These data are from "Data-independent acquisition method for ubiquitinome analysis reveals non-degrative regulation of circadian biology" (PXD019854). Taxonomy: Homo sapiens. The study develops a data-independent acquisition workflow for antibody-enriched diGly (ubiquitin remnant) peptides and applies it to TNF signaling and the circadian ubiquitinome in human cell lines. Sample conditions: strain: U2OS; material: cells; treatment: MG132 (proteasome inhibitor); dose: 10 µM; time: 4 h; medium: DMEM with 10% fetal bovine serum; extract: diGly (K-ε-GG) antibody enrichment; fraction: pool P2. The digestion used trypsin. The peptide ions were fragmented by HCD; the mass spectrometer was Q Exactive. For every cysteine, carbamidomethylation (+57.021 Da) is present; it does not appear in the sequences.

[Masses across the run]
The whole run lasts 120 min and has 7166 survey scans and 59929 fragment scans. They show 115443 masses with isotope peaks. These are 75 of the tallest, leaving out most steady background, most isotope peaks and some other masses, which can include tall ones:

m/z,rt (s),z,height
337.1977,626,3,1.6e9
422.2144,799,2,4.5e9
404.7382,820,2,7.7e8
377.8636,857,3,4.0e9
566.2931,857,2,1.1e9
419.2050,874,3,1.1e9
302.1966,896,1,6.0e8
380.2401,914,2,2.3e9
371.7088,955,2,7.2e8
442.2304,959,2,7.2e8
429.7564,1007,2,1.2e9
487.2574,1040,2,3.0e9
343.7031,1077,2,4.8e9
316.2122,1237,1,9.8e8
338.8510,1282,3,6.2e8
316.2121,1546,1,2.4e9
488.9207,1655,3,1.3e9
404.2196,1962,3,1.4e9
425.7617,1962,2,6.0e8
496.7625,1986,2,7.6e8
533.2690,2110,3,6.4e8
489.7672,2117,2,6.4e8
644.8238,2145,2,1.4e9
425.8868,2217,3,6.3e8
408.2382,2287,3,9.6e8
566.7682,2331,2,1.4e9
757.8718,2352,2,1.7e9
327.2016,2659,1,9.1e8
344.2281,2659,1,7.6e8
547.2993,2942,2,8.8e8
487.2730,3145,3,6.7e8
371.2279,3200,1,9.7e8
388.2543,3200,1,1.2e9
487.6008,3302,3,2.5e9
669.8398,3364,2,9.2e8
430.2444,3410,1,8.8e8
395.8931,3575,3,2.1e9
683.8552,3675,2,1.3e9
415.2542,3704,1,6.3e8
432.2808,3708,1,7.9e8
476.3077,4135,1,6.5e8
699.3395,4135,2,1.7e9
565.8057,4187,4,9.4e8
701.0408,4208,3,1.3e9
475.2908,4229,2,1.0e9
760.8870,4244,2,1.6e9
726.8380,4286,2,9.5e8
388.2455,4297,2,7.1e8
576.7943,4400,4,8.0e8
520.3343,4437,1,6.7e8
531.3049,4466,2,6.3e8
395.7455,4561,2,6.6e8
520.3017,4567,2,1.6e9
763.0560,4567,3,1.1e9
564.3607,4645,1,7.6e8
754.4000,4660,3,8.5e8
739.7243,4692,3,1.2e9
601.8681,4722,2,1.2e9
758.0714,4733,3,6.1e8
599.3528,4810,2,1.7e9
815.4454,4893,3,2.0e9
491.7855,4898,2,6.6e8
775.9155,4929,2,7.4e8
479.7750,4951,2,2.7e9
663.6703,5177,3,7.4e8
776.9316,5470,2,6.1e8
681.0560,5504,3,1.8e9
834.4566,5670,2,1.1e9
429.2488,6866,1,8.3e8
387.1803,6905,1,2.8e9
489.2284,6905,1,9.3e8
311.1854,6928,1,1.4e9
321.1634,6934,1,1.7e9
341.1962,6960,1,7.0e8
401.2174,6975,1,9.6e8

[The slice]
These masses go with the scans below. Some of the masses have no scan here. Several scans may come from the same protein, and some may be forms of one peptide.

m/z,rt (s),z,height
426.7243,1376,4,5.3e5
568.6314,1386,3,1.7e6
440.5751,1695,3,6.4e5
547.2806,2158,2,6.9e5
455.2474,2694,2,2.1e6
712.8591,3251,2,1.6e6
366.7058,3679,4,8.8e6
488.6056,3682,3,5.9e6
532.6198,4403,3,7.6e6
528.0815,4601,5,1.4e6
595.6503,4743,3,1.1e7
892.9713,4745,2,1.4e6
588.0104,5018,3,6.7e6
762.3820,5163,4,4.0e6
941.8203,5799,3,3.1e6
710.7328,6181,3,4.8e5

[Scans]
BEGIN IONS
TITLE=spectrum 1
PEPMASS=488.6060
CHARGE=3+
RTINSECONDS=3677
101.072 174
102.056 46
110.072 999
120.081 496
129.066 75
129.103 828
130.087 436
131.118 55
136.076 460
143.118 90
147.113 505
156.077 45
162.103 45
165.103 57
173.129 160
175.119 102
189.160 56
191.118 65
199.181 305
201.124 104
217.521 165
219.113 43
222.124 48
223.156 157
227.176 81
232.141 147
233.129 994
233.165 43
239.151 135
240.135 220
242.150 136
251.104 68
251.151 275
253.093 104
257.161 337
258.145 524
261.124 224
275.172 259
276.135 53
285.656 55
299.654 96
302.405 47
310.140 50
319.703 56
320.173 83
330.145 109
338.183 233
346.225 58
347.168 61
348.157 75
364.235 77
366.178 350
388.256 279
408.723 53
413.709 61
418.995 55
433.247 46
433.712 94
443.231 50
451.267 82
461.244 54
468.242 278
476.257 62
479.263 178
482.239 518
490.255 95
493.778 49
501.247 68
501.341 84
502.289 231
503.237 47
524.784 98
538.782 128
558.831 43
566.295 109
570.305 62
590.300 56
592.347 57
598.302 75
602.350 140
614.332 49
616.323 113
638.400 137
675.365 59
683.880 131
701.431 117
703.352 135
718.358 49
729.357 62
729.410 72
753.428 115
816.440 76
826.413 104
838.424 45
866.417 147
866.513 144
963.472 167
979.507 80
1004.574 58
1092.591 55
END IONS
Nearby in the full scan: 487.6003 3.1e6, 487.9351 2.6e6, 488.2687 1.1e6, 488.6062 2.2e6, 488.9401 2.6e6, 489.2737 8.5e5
Annotation:
mz,ion
147.113,y1+ +K
275.172,y2+ +Q
388.256,y3+ +I
501.341,y4+ +I
638.400,y5+ +H
319.703,y5++
753.428,y6+ +D
866.513,y7+ +L
502.289,y8++ +H
558.831,y9++ +L
602.350,y10++ +S
683.880,y11++ +Y
261.124,b2+ +PY
348.157,b3+ +S
461.244,b4+ +L
598.302,b5+ +H
299.654,b5++
826.413,b7+ +LD
413.709,b7++
963.472,b8+ +H
482.239,b8++
538.782,b9++ +I
129.103,y1-H2O+
130.087,y1-NH3+
257.161,y2-H2O+
258.145,y2-NH3+
493.778,y8-NH3++
675.365,y11-NH3++
330.145,b3-H2O+
443.231,b4-H2O+
233.129,a2+
433.247,a4+
570.305,a5+
173.129,SL-CO internal
199.181,II-CO internal
201.124,SL internal
223.156,LH-CO internal
227.176,II internal
242.150,IQ internal
251.104,YS internal
251.151,LH internal
253.093,DH internal
320.173,SLH-H2O internal
338.183,SLH internal
364.235,LHL internal
366.178,HLD internal
451.267,SLHL internal
479.263,LHLD internal
501.247,YSLH internal
503.237,HLDH internal
101.072,imm Q
110.072,imm H
136.076,imm Y
Assignment: PYSLHLDHIIQK
Est. probability: 0.99
Alternatives: none

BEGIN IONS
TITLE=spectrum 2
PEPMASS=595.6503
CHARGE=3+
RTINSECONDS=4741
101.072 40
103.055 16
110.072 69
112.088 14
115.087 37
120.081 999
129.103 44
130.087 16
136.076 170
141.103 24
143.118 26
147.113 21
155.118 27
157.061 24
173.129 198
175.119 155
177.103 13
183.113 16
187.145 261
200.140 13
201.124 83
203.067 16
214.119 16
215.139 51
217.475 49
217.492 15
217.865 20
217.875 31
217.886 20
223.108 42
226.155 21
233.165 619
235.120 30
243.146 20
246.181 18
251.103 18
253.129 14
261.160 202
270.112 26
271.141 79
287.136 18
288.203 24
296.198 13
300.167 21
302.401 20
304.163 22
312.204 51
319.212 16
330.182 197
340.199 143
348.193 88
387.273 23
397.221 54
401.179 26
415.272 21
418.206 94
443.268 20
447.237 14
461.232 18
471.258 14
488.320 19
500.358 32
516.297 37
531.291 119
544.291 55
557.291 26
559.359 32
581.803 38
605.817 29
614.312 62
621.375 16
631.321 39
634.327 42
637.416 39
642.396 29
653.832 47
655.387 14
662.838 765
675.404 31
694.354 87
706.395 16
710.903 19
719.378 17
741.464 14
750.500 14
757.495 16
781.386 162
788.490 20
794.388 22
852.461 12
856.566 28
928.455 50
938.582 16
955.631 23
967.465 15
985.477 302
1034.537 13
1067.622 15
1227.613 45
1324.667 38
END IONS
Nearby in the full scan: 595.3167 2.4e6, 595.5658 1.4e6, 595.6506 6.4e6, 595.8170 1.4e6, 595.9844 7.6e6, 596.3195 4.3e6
Annotation:
mz,ion
175.119,y1+ +R
304.163,y2+ +E
418.206,y3+ +N
531.291,y4+ +L
694.354,y5+ +Y
781.386,y6+ +S
928.455,y7+ +F
985.477,y8+ +G
1227.613,y9+ +K[GG]
614.312,y9++
1324.667,y10+ +P
662.838,y10++
719.378,y11++ +I
261.160,b2+ +FL
348.193,b3+ +S
287.136,y2-NH3+
401.179,y3-NH3+
967.465,y8-H2O+
653.832,y10-H2O++
330.182,b3-H2O+
443.268,b4-H2O+
233.165,a2+
173.129,LS-CO internal
183.113,LS-H2O internal
201.124,LS internal
223.108,SY-CO internal
251.103,SY internal
300.167,K[GG]G internal
312.204,PK[GG]-CO internal
340.199,PK[GG] internal
397.221,PK[GG]G internal
447.237,K[GG]GF internal
544.291,PK[GG]GF internal
631.321,PK[GG]GFS internal
794.388,PK[GG]GFSY internal
112.088,imm R-NH3
120.081,imm F
136.076,imm Y
Assignment: FLSIPK[GG]GFSYLNER
Est. probability: 0.99
Alternatives: none

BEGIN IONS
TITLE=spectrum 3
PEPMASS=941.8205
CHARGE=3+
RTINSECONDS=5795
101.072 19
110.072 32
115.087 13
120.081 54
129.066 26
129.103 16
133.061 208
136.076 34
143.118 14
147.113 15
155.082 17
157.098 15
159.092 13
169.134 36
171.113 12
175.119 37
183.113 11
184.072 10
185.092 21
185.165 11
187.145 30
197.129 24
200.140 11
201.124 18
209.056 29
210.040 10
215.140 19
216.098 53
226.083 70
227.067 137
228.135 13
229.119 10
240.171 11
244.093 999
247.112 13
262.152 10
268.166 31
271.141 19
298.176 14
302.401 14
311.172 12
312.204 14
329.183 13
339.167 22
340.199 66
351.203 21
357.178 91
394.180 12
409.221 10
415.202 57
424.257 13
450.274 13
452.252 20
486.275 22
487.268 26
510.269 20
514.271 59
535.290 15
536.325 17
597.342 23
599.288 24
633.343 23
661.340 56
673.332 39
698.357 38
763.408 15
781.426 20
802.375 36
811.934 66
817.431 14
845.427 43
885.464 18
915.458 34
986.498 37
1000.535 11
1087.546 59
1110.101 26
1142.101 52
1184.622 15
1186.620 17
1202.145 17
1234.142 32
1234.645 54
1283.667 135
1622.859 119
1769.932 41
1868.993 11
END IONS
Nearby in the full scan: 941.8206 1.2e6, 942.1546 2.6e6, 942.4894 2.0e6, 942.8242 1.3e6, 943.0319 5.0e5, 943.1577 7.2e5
Annotation:
mz,ion
175.119,y1+ +R
262.152,y2+ +S
409.221,y3+ +F
510.269,y4+ +T
673.332,y5+ +Y
802.375,y6+ +E
915.458,y7+ +L
986.498,y8+ +A
1087.546,y9+ +T
1186.620,y10+ +V
1283.667,y11+ +P
763.408,y12++ +K[GG]
1622.859,y13+ +P
811.934,y13++
1769.932,y14+ +F
885.464,y14++
1868.993,y15+ +V
1142.101,y19++
1234.142,y21++ +PS
244.093,b2+ +DQ
357.178,b3+ +I
1110.101,y19-CH4SO++
1202.145,y21-CH4SO++
226.083,b2-H2O+
227.067,b2-NH3+
339.167,b3-H2O+
1234.645,b12-CH4SO+
216.098,a2+
329.183,a3+
143.118,GL-CO internal
155.082,PG internal
157.098,PS-CO internal
169.134,PV-CO internal
171.113,GL internal
183.113,VT-H2O internal
185.092,PS internal
197.129,PV internal
201.124,VT internal
247.112,M[Oxidation]V internal
268.166,PGL internal
298.176,IPS internal
312.204,PK[GG]-CO internal
340.199,PK[GG] internal
394.180,M[Oxidation]VF internal
415.202,PGLM[Oxidation] internal
452.252,PSPGL internal
487.268,FPK[GG] internal
514.271,PGLM[Oxidation]V internal
536.325,PK[GG]PV internal
599.288,PSPGLM[Oxidation] internal
661.340,PGLM[Oxidation]VF internal
101.072,imm Q
120.081,imm F
136.076,imm Y
Assignment: DQIPSPGLM[Oxidation]VFPK[GG]PVTALEYTFSR
Est. probability: 0.99
Alternatives: none

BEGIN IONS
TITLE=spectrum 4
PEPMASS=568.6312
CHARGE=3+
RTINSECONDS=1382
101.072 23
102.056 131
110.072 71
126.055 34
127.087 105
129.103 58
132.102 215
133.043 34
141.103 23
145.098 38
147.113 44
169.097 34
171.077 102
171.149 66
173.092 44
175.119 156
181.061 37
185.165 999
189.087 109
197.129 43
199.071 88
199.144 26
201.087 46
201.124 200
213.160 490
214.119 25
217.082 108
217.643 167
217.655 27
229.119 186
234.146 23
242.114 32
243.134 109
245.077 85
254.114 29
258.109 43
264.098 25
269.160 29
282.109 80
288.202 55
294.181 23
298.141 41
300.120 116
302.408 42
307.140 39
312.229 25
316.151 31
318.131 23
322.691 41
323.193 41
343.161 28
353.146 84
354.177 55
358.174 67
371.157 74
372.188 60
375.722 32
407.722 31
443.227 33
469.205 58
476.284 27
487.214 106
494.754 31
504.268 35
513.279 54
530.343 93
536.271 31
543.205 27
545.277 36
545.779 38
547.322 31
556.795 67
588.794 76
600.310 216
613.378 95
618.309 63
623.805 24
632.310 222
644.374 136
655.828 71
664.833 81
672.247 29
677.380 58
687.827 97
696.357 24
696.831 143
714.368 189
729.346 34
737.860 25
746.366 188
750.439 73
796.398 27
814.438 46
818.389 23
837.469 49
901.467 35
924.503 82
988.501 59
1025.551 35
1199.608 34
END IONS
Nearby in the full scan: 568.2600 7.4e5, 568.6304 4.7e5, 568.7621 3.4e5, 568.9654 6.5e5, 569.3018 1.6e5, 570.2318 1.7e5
Annotation:
mz,ion
175.119,y1+ +R
288.202,y2+ +I
530.343,y3+ +K[GG]
677.380,y4+ +M[Oxidation]
814.438,y5+ +H
407.722,y5++
901.467,y6+ +S
988.501,y7+ +S
494.754,y7++
545.277,y8++ +T
588.794,y9++ +S
632.310,y10++ +S
696.831,y11++ +E
746.366,y12++ +V
213.160,b2+ +LV
312.229,b3+ +V
613.378,y4-CH4SO+
750.439,y5-CH4SO+
375.722,y5-CH4SO++
837.469,y6-CH4SO+
924.503,y7-CH4SO+
1025.551,y8-CH4SO+
513.279,y8-CH4SO++
536.271,y8-H2O++
556.795,y9-CH4SO++
1199.608,y10-CH4SO+
600.310,y10-CH4SO++
664.833,y11-CH4SO++
687.827,y11-H2O++
714.368,y12-CH4SO++
185.165,a2+
298.141,VES-H2O internal
316.151,VES internal
102.056,imm E
110.072,imm H
545.779,y8++ isotope
Assignment: LVVESSTSSHM[Oxidation]K[GG]IR
Est. probability: 0.99
Alternatives: none

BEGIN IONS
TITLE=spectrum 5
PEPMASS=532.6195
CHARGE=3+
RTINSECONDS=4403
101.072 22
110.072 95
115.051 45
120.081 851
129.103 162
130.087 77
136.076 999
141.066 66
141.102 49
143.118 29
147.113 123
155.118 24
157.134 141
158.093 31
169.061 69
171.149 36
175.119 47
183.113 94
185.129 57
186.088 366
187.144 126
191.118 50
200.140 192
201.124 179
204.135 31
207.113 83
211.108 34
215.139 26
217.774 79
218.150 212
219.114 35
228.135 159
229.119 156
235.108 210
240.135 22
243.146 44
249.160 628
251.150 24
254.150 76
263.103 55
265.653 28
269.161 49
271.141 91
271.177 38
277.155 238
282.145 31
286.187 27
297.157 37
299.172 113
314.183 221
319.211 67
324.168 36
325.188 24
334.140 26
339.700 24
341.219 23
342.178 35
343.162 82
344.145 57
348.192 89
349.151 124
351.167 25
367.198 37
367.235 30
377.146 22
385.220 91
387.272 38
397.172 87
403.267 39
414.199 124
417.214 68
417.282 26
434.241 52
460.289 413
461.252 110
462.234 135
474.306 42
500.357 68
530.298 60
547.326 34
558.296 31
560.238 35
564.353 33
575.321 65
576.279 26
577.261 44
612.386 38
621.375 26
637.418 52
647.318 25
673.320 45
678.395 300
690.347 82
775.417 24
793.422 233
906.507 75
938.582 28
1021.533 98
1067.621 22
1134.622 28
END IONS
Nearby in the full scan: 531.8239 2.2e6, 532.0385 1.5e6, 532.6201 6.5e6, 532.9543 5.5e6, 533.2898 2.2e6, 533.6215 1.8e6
Annotation:
mz,ion
147.113,y1+ +K
218.150,y2+ +A
460.289,y3+ +K[GG]
678.395,y5+ +FA
339.700,y5++
793.422,y6+ +D
906.507,y7+ +L
1021.533,y8+ +D
1134.622,y9+ +L
277.155,b2+ +LY
348.192,b3+ +A
462.234,b4+ +N
575.321,b5+ +L
690.347,b6+ +D
129.103,y1-H2O+
130.087,y1-NH3+
200.140,y2-H2O+
201.124,y2-NH3+
775.417,y6-H2O+
558.296,b5-NH3+
673.320,b6-NH3+
249.160,a2+
434.241,a4+
547.326,a5+
158.093,AN-CO internal
186.088,AN internal
191.118,FA-CO internal
207.113,YA-CO internal
219.114,FA internal
228.135,NL internal
229.119,LD internal
235.108,YA internal
263.103,DF internal
286.187,AK[GG]-CO internal
299.172,ANL internal
314.183,AK[GG] internal
334.140,DFA internal
343.162,NLD internal
344.145,DLD internal
349.151,YAN internal
385.220,AK[GG]A internal
414.199,ANLD internal
461.252,FAK[GG] internal
576.279,DFAK[GG] internal
120.081,imm F
136.076,imm Y
Assignment: LYANLDLDFAK[GG]AK
Est. probability: 0.99
Alternatives: none

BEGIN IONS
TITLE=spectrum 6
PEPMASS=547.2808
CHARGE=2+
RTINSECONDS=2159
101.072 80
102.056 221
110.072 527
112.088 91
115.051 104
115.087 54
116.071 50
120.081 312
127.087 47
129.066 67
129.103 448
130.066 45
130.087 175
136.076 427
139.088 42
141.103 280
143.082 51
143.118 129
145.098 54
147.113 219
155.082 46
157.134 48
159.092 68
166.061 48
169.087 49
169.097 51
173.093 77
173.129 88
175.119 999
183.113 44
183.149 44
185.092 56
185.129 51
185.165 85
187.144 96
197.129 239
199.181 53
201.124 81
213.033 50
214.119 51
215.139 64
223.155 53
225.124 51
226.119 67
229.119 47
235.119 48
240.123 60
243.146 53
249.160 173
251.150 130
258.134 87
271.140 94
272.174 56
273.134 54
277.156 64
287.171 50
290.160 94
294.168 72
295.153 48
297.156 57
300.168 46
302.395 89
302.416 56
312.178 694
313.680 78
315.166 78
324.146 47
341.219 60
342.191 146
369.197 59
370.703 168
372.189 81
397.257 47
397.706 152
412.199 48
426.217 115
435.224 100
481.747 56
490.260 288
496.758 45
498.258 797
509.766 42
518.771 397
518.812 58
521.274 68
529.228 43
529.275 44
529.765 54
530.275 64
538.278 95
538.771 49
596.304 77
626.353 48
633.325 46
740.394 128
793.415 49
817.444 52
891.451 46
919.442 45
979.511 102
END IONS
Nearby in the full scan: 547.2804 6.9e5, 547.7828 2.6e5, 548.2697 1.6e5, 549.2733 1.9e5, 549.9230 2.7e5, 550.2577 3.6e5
Annotation:
mz,ion
175.119,y1+ +R
312.178,y2+ +H
498.258,y3+ +W
740.394,y4+ +K[GG]
370.703,y4++
435.224,y5++ +E
225.124,b2+ +[Gln->pyro-Glu]-QL
596.304,b4+ +EK[GG]
919.442,b6+ +WH
294.168,y2-H2O+
295.153,y2-NH3+
426.217,y5-H2O++
197.129,a2+
891.451,a6+
538.278,precursor-H2O++
538.771,precursor-NH3++
101.072,imm Q
102.056,imm E
110.072,imm H
112.088,imm R-NH3
159.092,imm W
Assignment: [Gln->pyro-Glu]-QLEK[GG]WHR
Est. probability: 0.55
Alternatives: none

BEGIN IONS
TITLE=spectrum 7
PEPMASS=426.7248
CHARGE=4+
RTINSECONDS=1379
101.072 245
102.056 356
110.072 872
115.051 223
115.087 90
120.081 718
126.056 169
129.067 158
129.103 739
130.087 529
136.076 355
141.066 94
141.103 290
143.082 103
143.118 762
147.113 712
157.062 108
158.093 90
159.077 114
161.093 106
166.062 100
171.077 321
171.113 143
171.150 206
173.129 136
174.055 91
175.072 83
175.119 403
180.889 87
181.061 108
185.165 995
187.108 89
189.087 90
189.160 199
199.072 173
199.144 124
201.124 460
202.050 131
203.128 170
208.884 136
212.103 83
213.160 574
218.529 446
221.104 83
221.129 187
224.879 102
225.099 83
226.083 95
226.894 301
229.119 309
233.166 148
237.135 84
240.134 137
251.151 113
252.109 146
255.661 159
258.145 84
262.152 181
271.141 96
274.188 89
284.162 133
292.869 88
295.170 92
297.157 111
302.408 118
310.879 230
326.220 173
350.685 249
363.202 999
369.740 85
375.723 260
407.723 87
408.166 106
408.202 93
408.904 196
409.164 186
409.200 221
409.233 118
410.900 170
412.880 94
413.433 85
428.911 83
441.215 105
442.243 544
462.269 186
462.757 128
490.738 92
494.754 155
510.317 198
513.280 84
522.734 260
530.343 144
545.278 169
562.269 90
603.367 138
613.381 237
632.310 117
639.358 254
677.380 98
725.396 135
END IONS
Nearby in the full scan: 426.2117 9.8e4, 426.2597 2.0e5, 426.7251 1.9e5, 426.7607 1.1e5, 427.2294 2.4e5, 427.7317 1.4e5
Same neutral mass as scan 4, at another charge and at about the same time. Shared peaks include scan 4's b2+, y1+, y3+, y4+, y5++, y7++, y8++ and y10++.
Annotation:
mz,ion
175.119,y1+ +R
530.343,y3+ +K[GG]I
677.380,y4+ +M[Oxidation]
407.723,y5++ +H
494.754,y7++ +SS
545.278,y8++ +T
632.310,y10++ +SS
213.160,b2+ +LV
158.093,y1-NH3+
613.381,y4-CH4SO+
375.723,y5-CH4SO++
462.757,y7-CH4SO++
513.280,y8-CH4SO++
185.165,a2+
102.056,imm E
110.072,imm H
Assignment: LVVESSTSSHM[Oxidation]K[GG]IR
Est. probability: 0.99
Alternatives: none

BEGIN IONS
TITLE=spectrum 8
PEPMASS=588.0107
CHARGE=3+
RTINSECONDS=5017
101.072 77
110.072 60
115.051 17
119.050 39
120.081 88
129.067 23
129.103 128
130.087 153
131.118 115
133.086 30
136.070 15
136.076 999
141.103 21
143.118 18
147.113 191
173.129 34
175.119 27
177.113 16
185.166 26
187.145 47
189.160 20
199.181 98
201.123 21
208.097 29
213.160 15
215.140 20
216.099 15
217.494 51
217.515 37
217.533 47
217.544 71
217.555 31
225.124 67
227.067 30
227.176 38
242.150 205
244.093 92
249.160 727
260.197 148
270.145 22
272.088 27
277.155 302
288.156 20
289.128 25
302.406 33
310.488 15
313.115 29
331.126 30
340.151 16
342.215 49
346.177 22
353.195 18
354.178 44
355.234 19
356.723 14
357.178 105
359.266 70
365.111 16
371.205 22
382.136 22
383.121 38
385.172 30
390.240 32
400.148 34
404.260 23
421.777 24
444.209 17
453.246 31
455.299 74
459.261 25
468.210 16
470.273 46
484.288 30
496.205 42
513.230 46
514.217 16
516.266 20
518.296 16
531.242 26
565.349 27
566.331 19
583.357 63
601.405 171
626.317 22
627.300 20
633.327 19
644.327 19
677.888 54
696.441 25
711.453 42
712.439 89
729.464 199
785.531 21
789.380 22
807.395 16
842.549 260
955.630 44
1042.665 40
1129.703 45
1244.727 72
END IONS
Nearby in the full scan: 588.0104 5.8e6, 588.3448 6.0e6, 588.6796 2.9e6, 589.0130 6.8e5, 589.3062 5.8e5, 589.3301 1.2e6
Annotation:
mz,ion
147.113,y1+ +K
260.197,y2+ +L
359.266,y3+ +V
601.405,y4+ +K[GG]
729.464,y5+ +Q
842.549,y6+ +L
421.777,y6++
955.630,y7+ +I
1042.665,y8+ +S
1129.703,y9+ +S
565.349,y9++
1244.727,y10+ +D
277.155,b2+ +YL
390.240,b3+ +I
518.296,b4+ +Q
633.327,b5+ +D
807.395,b7+ +SS
129.103,y1-H2O+
130.087,y1-NH3+
712.439,y5-NH3+
356.723,y5-NH3++
677.888,y11-H2O++
789.380,b7-H2O+
249.160,a2+
173.129,SI-CO internal
185.166,VL-CO internal
199.181,LI-CO internal
201.123,SI internal
213.160,VL internal
216.099,QD-CO internal
227.176,LI internal
242.150,IQ internal
244.093,QD internal
270.145,SSI-H2O internal
288.156,SSI internal
313.115,QDS-H2O internal
331.126,QDS internal
342.215,K[GG]V internal
355.234,LIQ internal
357.178,IQD internal
371.205,QK[GG] internal
444.209,IQDS internal
455.299,K[GG]VL internal
470.273,QK[GG]V internal
484.288,LQK[GG] internal
583.357,LQK[GG]V internal
101.072,imm Q
136.076,imm Y
Assignment: YLIQDSSILQK[GG]VLK
Est. probability: 0.99
Alternatives: none

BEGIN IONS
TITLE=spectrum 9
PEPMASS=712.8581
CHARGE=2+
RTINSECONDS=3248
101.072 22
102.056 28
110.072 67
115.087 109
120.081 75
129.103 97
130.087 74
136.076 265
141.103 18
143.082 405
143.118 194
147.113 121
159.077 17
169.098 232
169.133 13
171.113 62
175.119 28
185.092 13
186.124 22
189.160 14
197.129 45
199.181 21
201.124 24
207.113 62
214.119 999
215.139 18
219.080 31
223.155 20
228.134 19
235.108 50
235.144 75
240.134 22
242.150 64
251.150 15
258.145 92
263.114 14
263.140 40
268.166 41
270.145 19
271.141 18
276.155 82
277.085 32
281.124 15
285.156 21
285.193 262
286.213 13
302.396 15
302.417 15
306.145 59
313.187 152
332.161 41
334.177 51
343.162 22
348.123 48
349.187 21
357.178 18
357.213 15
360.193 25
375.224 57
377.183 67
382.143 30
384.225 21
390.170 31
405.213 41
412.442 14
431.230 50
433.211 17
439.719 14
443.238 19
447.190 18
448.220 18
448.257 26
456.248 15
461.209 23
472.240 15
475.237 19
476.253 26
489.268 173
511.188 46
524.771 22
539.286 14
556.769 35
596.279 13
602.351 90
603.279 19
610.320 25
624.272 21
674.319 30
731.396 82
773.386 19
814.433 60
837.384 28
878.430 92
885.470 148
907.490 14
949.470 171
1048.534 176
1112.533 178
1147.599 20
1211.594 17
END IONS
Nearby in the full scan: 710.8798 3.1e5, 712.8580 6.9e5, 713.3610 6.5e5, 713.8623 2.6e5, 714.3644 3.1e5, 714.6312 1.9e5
Annotation:
mz,ion
147.113,y1+ +K
276.155,y2+ +E
375.224,y3+ +V
489.268,y4+ +N
602.351,y5+ +I
731.396,y6+ +E
878.430,y7+ +M[Oxidation]
439.719,y7++
949.470,y8+ +A
475.237,y8++
1112.533,y9+ +Y
556.769,y9++
1211.594,y10+ +V
143.082,b2+ +AA
214.119,b3+ +A
313.187,b4+ +V
476.253,b5+ +Y
129.103,y1-H2O+
130.087,y1-NH3+
258.145,y2-H2O+
357.213,y3-H2O+
472.240,y4-NH3+
814.433,y7-CH4SO+
885.470,y8-CH4SO+
443.238,y8-CH4SO++
1048.534,y9-CH4SO+
524.771,y9-CH4SO++
1147.599,y10-CH4SO+
115.087,a2+
186.124,a3+
285.193,a4+
448.257,a5+
143.118,AV-CO internal
171.113,AV internal
207.113,YA-CO internal
219.080,AM[Oxidation] internal
228.134,IN internal
235.108,YA internal
235.144,VY-CO internal
242.150,AAV internal
263.140,VY internal
277.085,M[Oxidation]E internal
334.177,AVY internal
343.162,NVE internal
348.123,AM[Oxidation]E internal
357.178,EIN internal
382.143,YAM[Oxidation] internal
390.170,M[Oxidation]EI internal
405.213,AAVY internal
456.248,EINV internal
461.209,AM[Oxidation]EI internal
511.188,YAM[Oxidation]E internal
102.056,imm E
136.076,imm Y
Assignment: AAAVYAM[Oxidation]EINVEK
Est. probability: 0.99
Alternatives: none

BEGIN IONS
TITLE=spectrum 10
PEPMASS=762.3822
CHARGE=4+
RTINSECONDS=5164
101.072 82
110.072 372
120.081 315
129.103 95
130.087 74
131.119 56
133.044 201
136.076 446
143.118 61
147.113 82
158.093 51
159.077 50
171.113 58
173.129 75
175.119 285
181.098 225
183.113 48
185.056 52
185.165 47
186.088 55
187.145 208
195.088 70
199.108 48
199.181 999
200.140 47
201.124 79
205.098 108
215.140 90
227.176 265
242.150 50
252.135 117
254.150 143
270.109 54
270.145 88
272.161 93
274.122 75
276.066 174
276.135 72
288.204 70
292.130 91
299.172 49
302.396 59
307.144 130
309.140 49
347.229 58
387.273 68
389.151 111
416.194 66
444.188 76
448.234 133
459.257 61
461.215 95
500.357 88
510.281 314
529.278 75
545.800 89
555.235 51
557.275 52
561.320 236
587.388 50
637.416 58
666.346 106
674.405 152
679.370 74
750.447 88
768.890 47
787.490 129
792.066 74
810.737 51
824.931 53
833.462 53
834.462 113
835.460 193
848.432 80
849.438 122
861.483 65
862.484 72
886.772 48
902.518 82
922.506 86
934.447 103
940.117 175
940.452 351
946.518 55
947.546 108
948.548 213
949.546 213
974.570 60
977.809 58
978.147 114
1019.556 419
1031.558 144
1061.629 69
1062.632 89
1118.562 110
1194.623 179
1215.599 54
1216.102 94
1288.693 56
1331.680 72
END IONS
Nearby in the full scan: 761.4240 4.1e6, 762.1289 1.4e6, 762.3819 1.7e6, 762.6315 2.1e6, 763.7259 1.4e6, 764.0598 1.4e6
Annotation:
mz,ion
175.119,y1+ +R
288.204,y2+ +L
448.234,y3+ +C
561.320,y4+ +I
674.405,y5+ +I
787.490,y6+ +I
902.518,y7+ +D
1031.558,y8+ +E
1194.623,y9+ +Y
1331.680,y10+ +H
666.346,y10++
824.931,y13++ +LGF
1118.562,y17++
1215.599,y19++ +GH
810.737,y19+++
848.432,y20+++ +I
886.772,y21+++ +D
940.117,y22+++ +C
977.809,y23+++ +L
227.176,b2+ +LL
158.093,y1-NH3+
199.181,a2+
389.151,LCD internal
110.072,imm H
120.081,imm F
133.044,imm C(cam)
136.076,imm Y
940.452,y22+++ isotope
978.147,y23+++ isotope
1216.102,y19++ isotope
Assignment: LLCDIGHSEEK[GG]LGFHYEDIIICLR selected as M+2
Est. probability: 0.99
Alternatives: none

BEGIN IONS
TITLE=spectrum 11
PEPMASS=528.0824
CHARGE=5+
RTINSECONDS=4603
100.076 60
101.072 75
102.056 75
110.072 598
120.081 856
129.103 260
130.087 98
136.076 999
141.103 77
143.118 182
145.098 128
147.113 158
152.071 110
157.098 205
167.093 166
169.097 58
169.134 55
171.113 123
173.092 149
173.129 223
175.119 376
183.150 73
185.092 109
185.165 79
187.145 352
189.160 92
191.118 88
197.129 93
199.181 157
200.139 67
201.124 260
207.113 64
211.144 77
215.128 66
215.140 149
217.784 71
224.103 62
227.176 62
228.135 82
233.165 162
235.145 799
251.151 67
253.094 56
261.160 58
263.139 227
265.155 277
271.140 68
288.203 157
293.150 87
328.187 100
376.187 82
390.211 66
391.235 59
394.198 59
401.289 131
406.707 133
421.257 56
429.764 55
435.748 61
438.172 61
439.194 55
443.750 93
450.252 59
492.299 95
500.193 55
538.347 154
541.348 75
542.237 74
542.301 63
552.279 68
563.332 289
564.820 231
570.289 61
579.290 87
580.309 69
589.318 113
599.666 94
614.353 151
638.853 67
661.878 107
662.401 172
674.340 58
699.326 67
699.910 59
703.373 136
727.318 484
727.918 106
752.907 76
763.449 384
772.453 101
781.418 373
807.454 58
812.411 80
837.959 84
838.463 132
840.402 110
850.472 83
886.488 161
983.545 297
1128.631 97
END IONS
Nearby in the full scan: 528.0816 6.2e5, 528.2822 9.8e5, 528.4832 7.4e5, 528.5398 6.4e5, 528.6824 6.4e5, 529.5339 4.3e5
Annotation:
mz,ion
175.119,y1+ +R
288.203,y2+ +L
401.289,y3+ +L
538.347,y4+ +H
772.453,y6+ +SF
886.488,y7+ +N
443.750,y7++
1128.631,y8+ +K[GG]
564.820,y8++
614.353,y9++ +V
727.918,y12++ +GGL
850.472,y15++ +SGT
599.666,y16+++ +P
542.237,b5+
727.318,b8+ +AGG
840.402,b9+ +L
191.118,a2+
699.326,a8+
812.411,a9+
228.135,GGL internal
110.072,imm H
120.081,imm F
Assignment: AFAHDAGGLPSGTGGLVK[GG]NSFHLLR
Est. probability: 0.99
Alternatives: none

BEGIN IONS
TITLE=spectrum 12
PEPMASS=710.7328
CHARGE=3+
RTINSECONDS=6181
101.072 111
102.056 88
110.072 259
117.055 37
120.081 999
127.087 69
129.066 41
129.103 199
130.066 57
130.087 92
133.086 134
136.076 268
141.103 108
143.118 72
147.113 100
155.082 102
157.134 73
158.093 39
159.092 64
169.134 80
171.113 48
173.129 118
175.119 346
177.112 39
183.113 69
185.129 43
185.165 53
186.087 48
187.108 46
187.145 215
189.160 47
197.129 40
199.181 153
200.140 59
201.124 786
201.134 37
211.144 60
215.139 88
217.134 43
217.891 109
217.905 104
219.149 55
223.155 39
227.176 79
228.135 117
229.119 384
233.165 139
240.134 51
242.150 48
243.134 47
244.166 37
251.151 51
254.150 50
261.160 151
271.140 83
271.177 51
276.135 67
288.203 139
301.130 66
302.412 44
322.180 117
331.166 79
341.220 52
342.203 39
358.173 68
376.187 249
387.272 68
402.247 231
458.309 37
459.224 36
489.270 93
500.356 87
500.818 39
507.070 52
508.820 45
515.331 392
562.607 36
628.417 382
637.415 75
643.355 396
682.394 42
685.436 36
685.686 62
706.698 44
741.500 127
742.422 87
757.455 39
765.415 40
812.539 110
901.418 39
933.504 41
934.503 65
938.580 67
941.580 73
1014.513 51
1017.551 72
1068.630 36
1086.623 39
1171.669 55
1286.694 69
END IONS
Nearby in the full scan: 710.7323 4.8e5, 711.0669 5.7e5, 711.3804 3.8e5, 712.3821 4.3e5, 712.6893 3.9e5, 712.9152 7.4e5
Annotation:
mz,ion
175.119,y1+ +R
288.203,y2+ +L
402.247,y3+ +N
515.331,y4+ +I
628.417,y5+ +L
741.500,y6+ +L
812.539,y7+ +A
941.580,y8+ +E
1171.669,y10+ +TE
1286.694,y11+ +D
229.119,b2+ +DI
376.187,b3+ +F
489.270,b4+ +I
158.093,y1-NH3+
271.177,y2-NH3+
358.173,b3-H2O+
201.124,a2+
157.134,AL-CO internal
185.129,AL internal
199.181,IL-CO internal
200.140,IN-CO internal
227.176,IL internal
228.135,IN internal
233.165,IF-CO internal
261.160,IF internal
341.220,LIN internal
459.224,K[GG]DT internal
102.056,imm E
120.081,imm F
Assignment: DIFILK[GG]DTEEALLINLR
Est. probability: 0.99
Alternatives: none

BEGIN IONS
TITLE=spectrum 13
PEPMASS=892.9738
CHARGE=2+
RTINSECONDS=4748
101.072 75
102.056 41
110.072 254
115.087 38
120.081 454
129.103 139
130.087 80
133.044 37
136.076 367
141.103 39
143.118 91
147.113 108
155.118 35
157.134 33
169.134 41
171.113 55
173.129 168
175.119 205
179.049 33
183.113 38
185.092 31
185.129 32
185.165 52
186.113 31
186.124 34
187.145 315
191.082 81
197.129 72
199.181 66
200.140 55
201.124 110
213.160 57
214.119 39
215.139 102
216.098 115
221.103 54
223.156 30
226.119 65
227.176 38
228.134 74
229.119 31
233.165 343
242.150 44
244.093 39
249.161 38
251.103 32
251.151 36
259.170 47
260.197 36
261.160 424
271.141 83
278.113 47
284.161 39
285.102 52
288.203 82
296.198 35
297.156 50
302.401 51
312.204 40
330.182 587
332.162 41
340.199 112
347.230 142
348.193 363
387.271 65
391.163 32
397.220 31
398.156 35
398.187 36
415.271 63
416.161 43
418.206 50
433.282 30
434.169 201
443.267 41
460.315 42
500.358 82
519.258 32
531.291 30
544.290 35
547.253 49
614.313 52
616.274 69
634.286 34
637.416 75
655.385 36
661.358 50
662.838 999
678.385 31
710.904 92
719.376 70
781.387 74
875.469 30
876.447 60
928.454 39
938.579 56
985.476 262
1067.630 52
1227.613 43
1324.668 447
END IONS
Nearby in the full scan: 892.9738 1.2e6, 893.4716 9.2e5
Same neutral mass as scan 2, in a different charge state and at about the same time. Recurring here: that scan's y6+, y7+, y8+, y9+, y9++, y10+, y10++ and y11++.
Annotation:
mz,ion
175.119,y1+ +R
418.206,y3+ +NE
531.291,y4+ +L
781.387,y6+ +SY
928.454,y7+ +F
985.476,y8+ +G
1227.613,y9+ +K[GG]
614.313,y9++
1324.668,y10+ +P
662.838,y10++
719.376,y11++ +I
261.160,b2+ +FL
348.193,b3+ +S
330.182,b3-H2O+
443.267,b4-H2O+
233.165,a2+
173.129,LS-CO internal
183.113,LS-H2O internal
200.140,LN-CO internal
201.124,LS internal
216.098,NE-CO internal
228.134,LN internal
244.093,NE internal
251.103,SY internal
312.204,PK[GG]-CO internal
340.199,PK[GG] internal
397.220,PK[GG]G internal
544.290,PK[GG]GF internal
102.056,imm E
120.081,imm F
136.076,imm Y
Assignment: FLSIPK[GG]GFSYLNER
Est. probability: 0.99
Alternatives: none

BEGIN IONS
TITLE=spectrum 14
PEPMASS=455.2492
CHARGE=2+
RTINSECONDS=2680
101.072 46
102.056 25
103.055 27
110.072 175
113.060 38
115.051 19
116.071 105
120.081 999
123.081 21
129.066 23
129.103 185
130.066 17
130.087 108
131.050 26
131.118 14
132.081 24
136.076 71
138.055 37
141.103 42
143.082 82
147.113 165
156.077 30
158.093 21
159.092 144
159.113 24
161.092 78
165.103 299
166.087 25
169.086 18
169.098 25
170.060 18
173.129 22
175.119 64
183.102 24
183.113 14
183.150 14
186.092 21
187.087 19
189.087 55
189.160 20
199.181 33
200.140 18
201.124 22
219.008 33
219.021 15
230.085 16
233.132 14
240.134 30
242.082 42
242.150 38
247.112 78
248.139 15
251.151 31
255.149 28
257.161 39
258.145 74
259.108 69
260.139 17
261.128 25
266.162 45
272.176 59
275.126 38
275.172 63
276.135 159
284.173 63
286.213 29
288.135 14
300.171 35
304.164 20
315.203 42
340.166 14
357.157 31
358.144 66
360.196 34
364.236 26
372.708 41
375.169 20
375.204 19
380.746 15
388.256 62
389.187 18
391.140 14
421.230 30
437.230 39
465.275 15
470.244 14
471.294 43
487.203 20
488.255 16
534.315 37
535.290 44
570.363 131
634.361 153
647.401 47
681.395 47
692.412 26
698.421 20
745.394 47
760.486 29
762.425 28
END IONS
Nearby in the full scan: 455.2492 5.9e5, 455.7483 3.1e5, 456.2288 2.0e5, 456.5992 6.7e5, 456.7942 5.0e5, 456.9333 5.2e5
Annotation:
mz,ion
147.113,y1+ +K
275.172,y2+ +Q
388.256,y3+ +I
535.290,y4+ +M[Oxidation]
634.361,y5+ +V
762.425,y6+ +Q
276.135,b2+ +FQ
375.204,b3+ +V
129.103,y1-H2O+
130.087,y1-NH3+
257.161,y2-H2O+
258.145,y2-NH3+
471.294,y4-CH4SO+
570.363,y5-CH4SO+
698.421,y6-CH4SO+
745.394,y6-NH3+
259.108,b2-NH3+
248.139,a2+
360.196,VM[Oxidation]I internal
375.169,QVM[Oxidation] internal
389.187,M[Oxidation]IQ internal
488.255,QVM[Oxidation]I internal
101.072,imm Q
120.081,imm F
Assignment: FQVM[Oxidation]IQK
Est. probability: 0.99
Alternatives: none

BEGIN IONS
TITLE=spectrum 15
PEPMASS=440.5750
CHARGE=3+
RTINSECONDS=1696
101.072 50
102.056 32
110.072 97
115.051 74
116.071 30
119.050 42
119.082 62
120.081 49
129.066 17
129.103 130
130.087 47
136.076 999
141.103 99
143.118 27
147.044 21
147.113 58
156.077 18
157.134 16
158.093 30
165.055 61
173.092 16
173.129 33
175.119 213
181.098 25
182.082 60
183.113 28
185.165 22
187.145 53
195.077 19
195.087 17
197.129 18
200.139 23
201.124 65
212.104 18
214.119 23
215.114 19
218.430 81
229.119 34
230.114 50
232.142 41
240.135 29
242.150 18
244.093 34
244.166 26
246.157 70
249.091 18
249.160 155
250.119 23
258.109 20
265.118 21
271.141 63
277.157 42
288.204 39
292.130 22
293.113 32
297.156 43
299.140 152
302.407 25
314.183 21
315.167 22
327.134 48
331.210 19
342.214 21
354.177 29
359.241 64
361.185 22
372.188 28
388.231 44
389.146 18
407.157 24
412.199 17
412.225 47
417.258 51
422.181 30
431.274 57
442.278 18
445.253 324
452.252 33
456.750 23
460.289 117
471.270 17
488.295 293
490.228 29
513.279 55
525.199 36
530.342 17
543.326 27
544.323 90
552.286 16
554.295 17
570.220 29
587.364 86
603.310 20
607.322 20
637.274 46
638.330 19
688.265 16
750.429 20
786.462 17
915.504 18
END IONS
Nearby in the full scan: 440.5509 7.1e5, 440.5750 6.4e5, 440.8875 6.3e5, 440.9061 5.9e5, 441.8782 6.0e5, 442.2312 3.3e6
Annotation:
mz,ion
175.119,y1+ +R
232.142,y2+ +G
331.210,y3+ +V
388.231,y4+ +G
445.253,y5+ +G
544.323,y6+ +V
786.462,y7+ +K[GG]
915.504,y8+ +E
277.157,b2+ +LY
158.093,y1-NH3+
215.114,y2-NH3+
314.183,y3-NH3+
513.279,y9-H2O++
249.160,a2+
214.119,VGG internal
271.141,GGVG internal
101.072,imm Q
102.056,imm E
136.076,imm Y
Assignment: LYQEK[GG]VGGVGR
Est. probability: 0.99
Alternatives: none

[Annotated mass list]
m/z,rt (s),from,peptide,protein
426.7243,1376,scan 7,LVVESSTSSHM[Oxidation]K[GG]IR,RICTOR
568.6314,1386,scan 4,LVVESSTSSHM[Oxidation]K[GG]IR,RICTOR
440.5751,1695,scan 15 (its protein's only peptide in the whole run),LYQEK[GG]VGGVGR,PGBD2 (rests on one peptide)
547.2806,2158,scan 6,[Gln->pyro-Glu]-QLEK[GG]WHR (uncertain),"RICTOR, if the peptide is right"
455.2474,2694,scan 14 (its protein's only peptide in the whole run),FQVM[Oxidation]IQK,TRAPPC6B (rests on one peptide)
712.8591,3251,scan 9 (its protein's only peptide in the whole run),AAAVYAM[Oxidation]EINVEK,PALM2AKAP2 (rests on one peptide)
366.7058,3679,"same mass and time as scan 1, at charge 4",PYSLHLDHIIQK,RICTOR
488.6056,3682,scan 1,PYSLHLDHIIQK,RICTOR
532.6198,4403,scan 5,LYANLDLDFAK[GG]AK,RICTOR
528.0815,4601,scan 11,AFAHDAGGLPSGTGGLVK[GG]NSFHLLR,RICTOR
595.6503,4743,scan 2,FLSIPK[GG]GFSYLNER,RICTOR
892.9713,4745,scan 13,FLSIPK[GG]GFSYLNER,RICTOR
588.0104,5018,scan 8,YLIQDSSILQK[GG]VLK,RICTOR
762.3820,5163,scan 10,LLCDIGHSEEK[GG]LGFHYEDIIICLR selected as M+2,RICTOR
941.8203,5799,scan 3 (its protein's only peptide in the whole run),DQIPSPGLM[Oxidation]VFPK[GG]PVTALEYTFSR,ATP1B3 (rests on one peptide)
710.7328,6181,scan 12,DIFILK[GG]DTEEALLINLR,RICTOR

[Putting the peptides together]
- Scans 1, 2, 4, 5, 7, 8, 10, 11, 12 and 13: 8 peptides of Rapamycin-insensitive companion of mTOR (RICTOR, Q6R327). These scans cover residues 66-89, 109-122, 489-500, 517-533, 587-599, 808-821, 1203-1216 and 1460-1484 of its 1708 residues. Scan 6 may belong here too.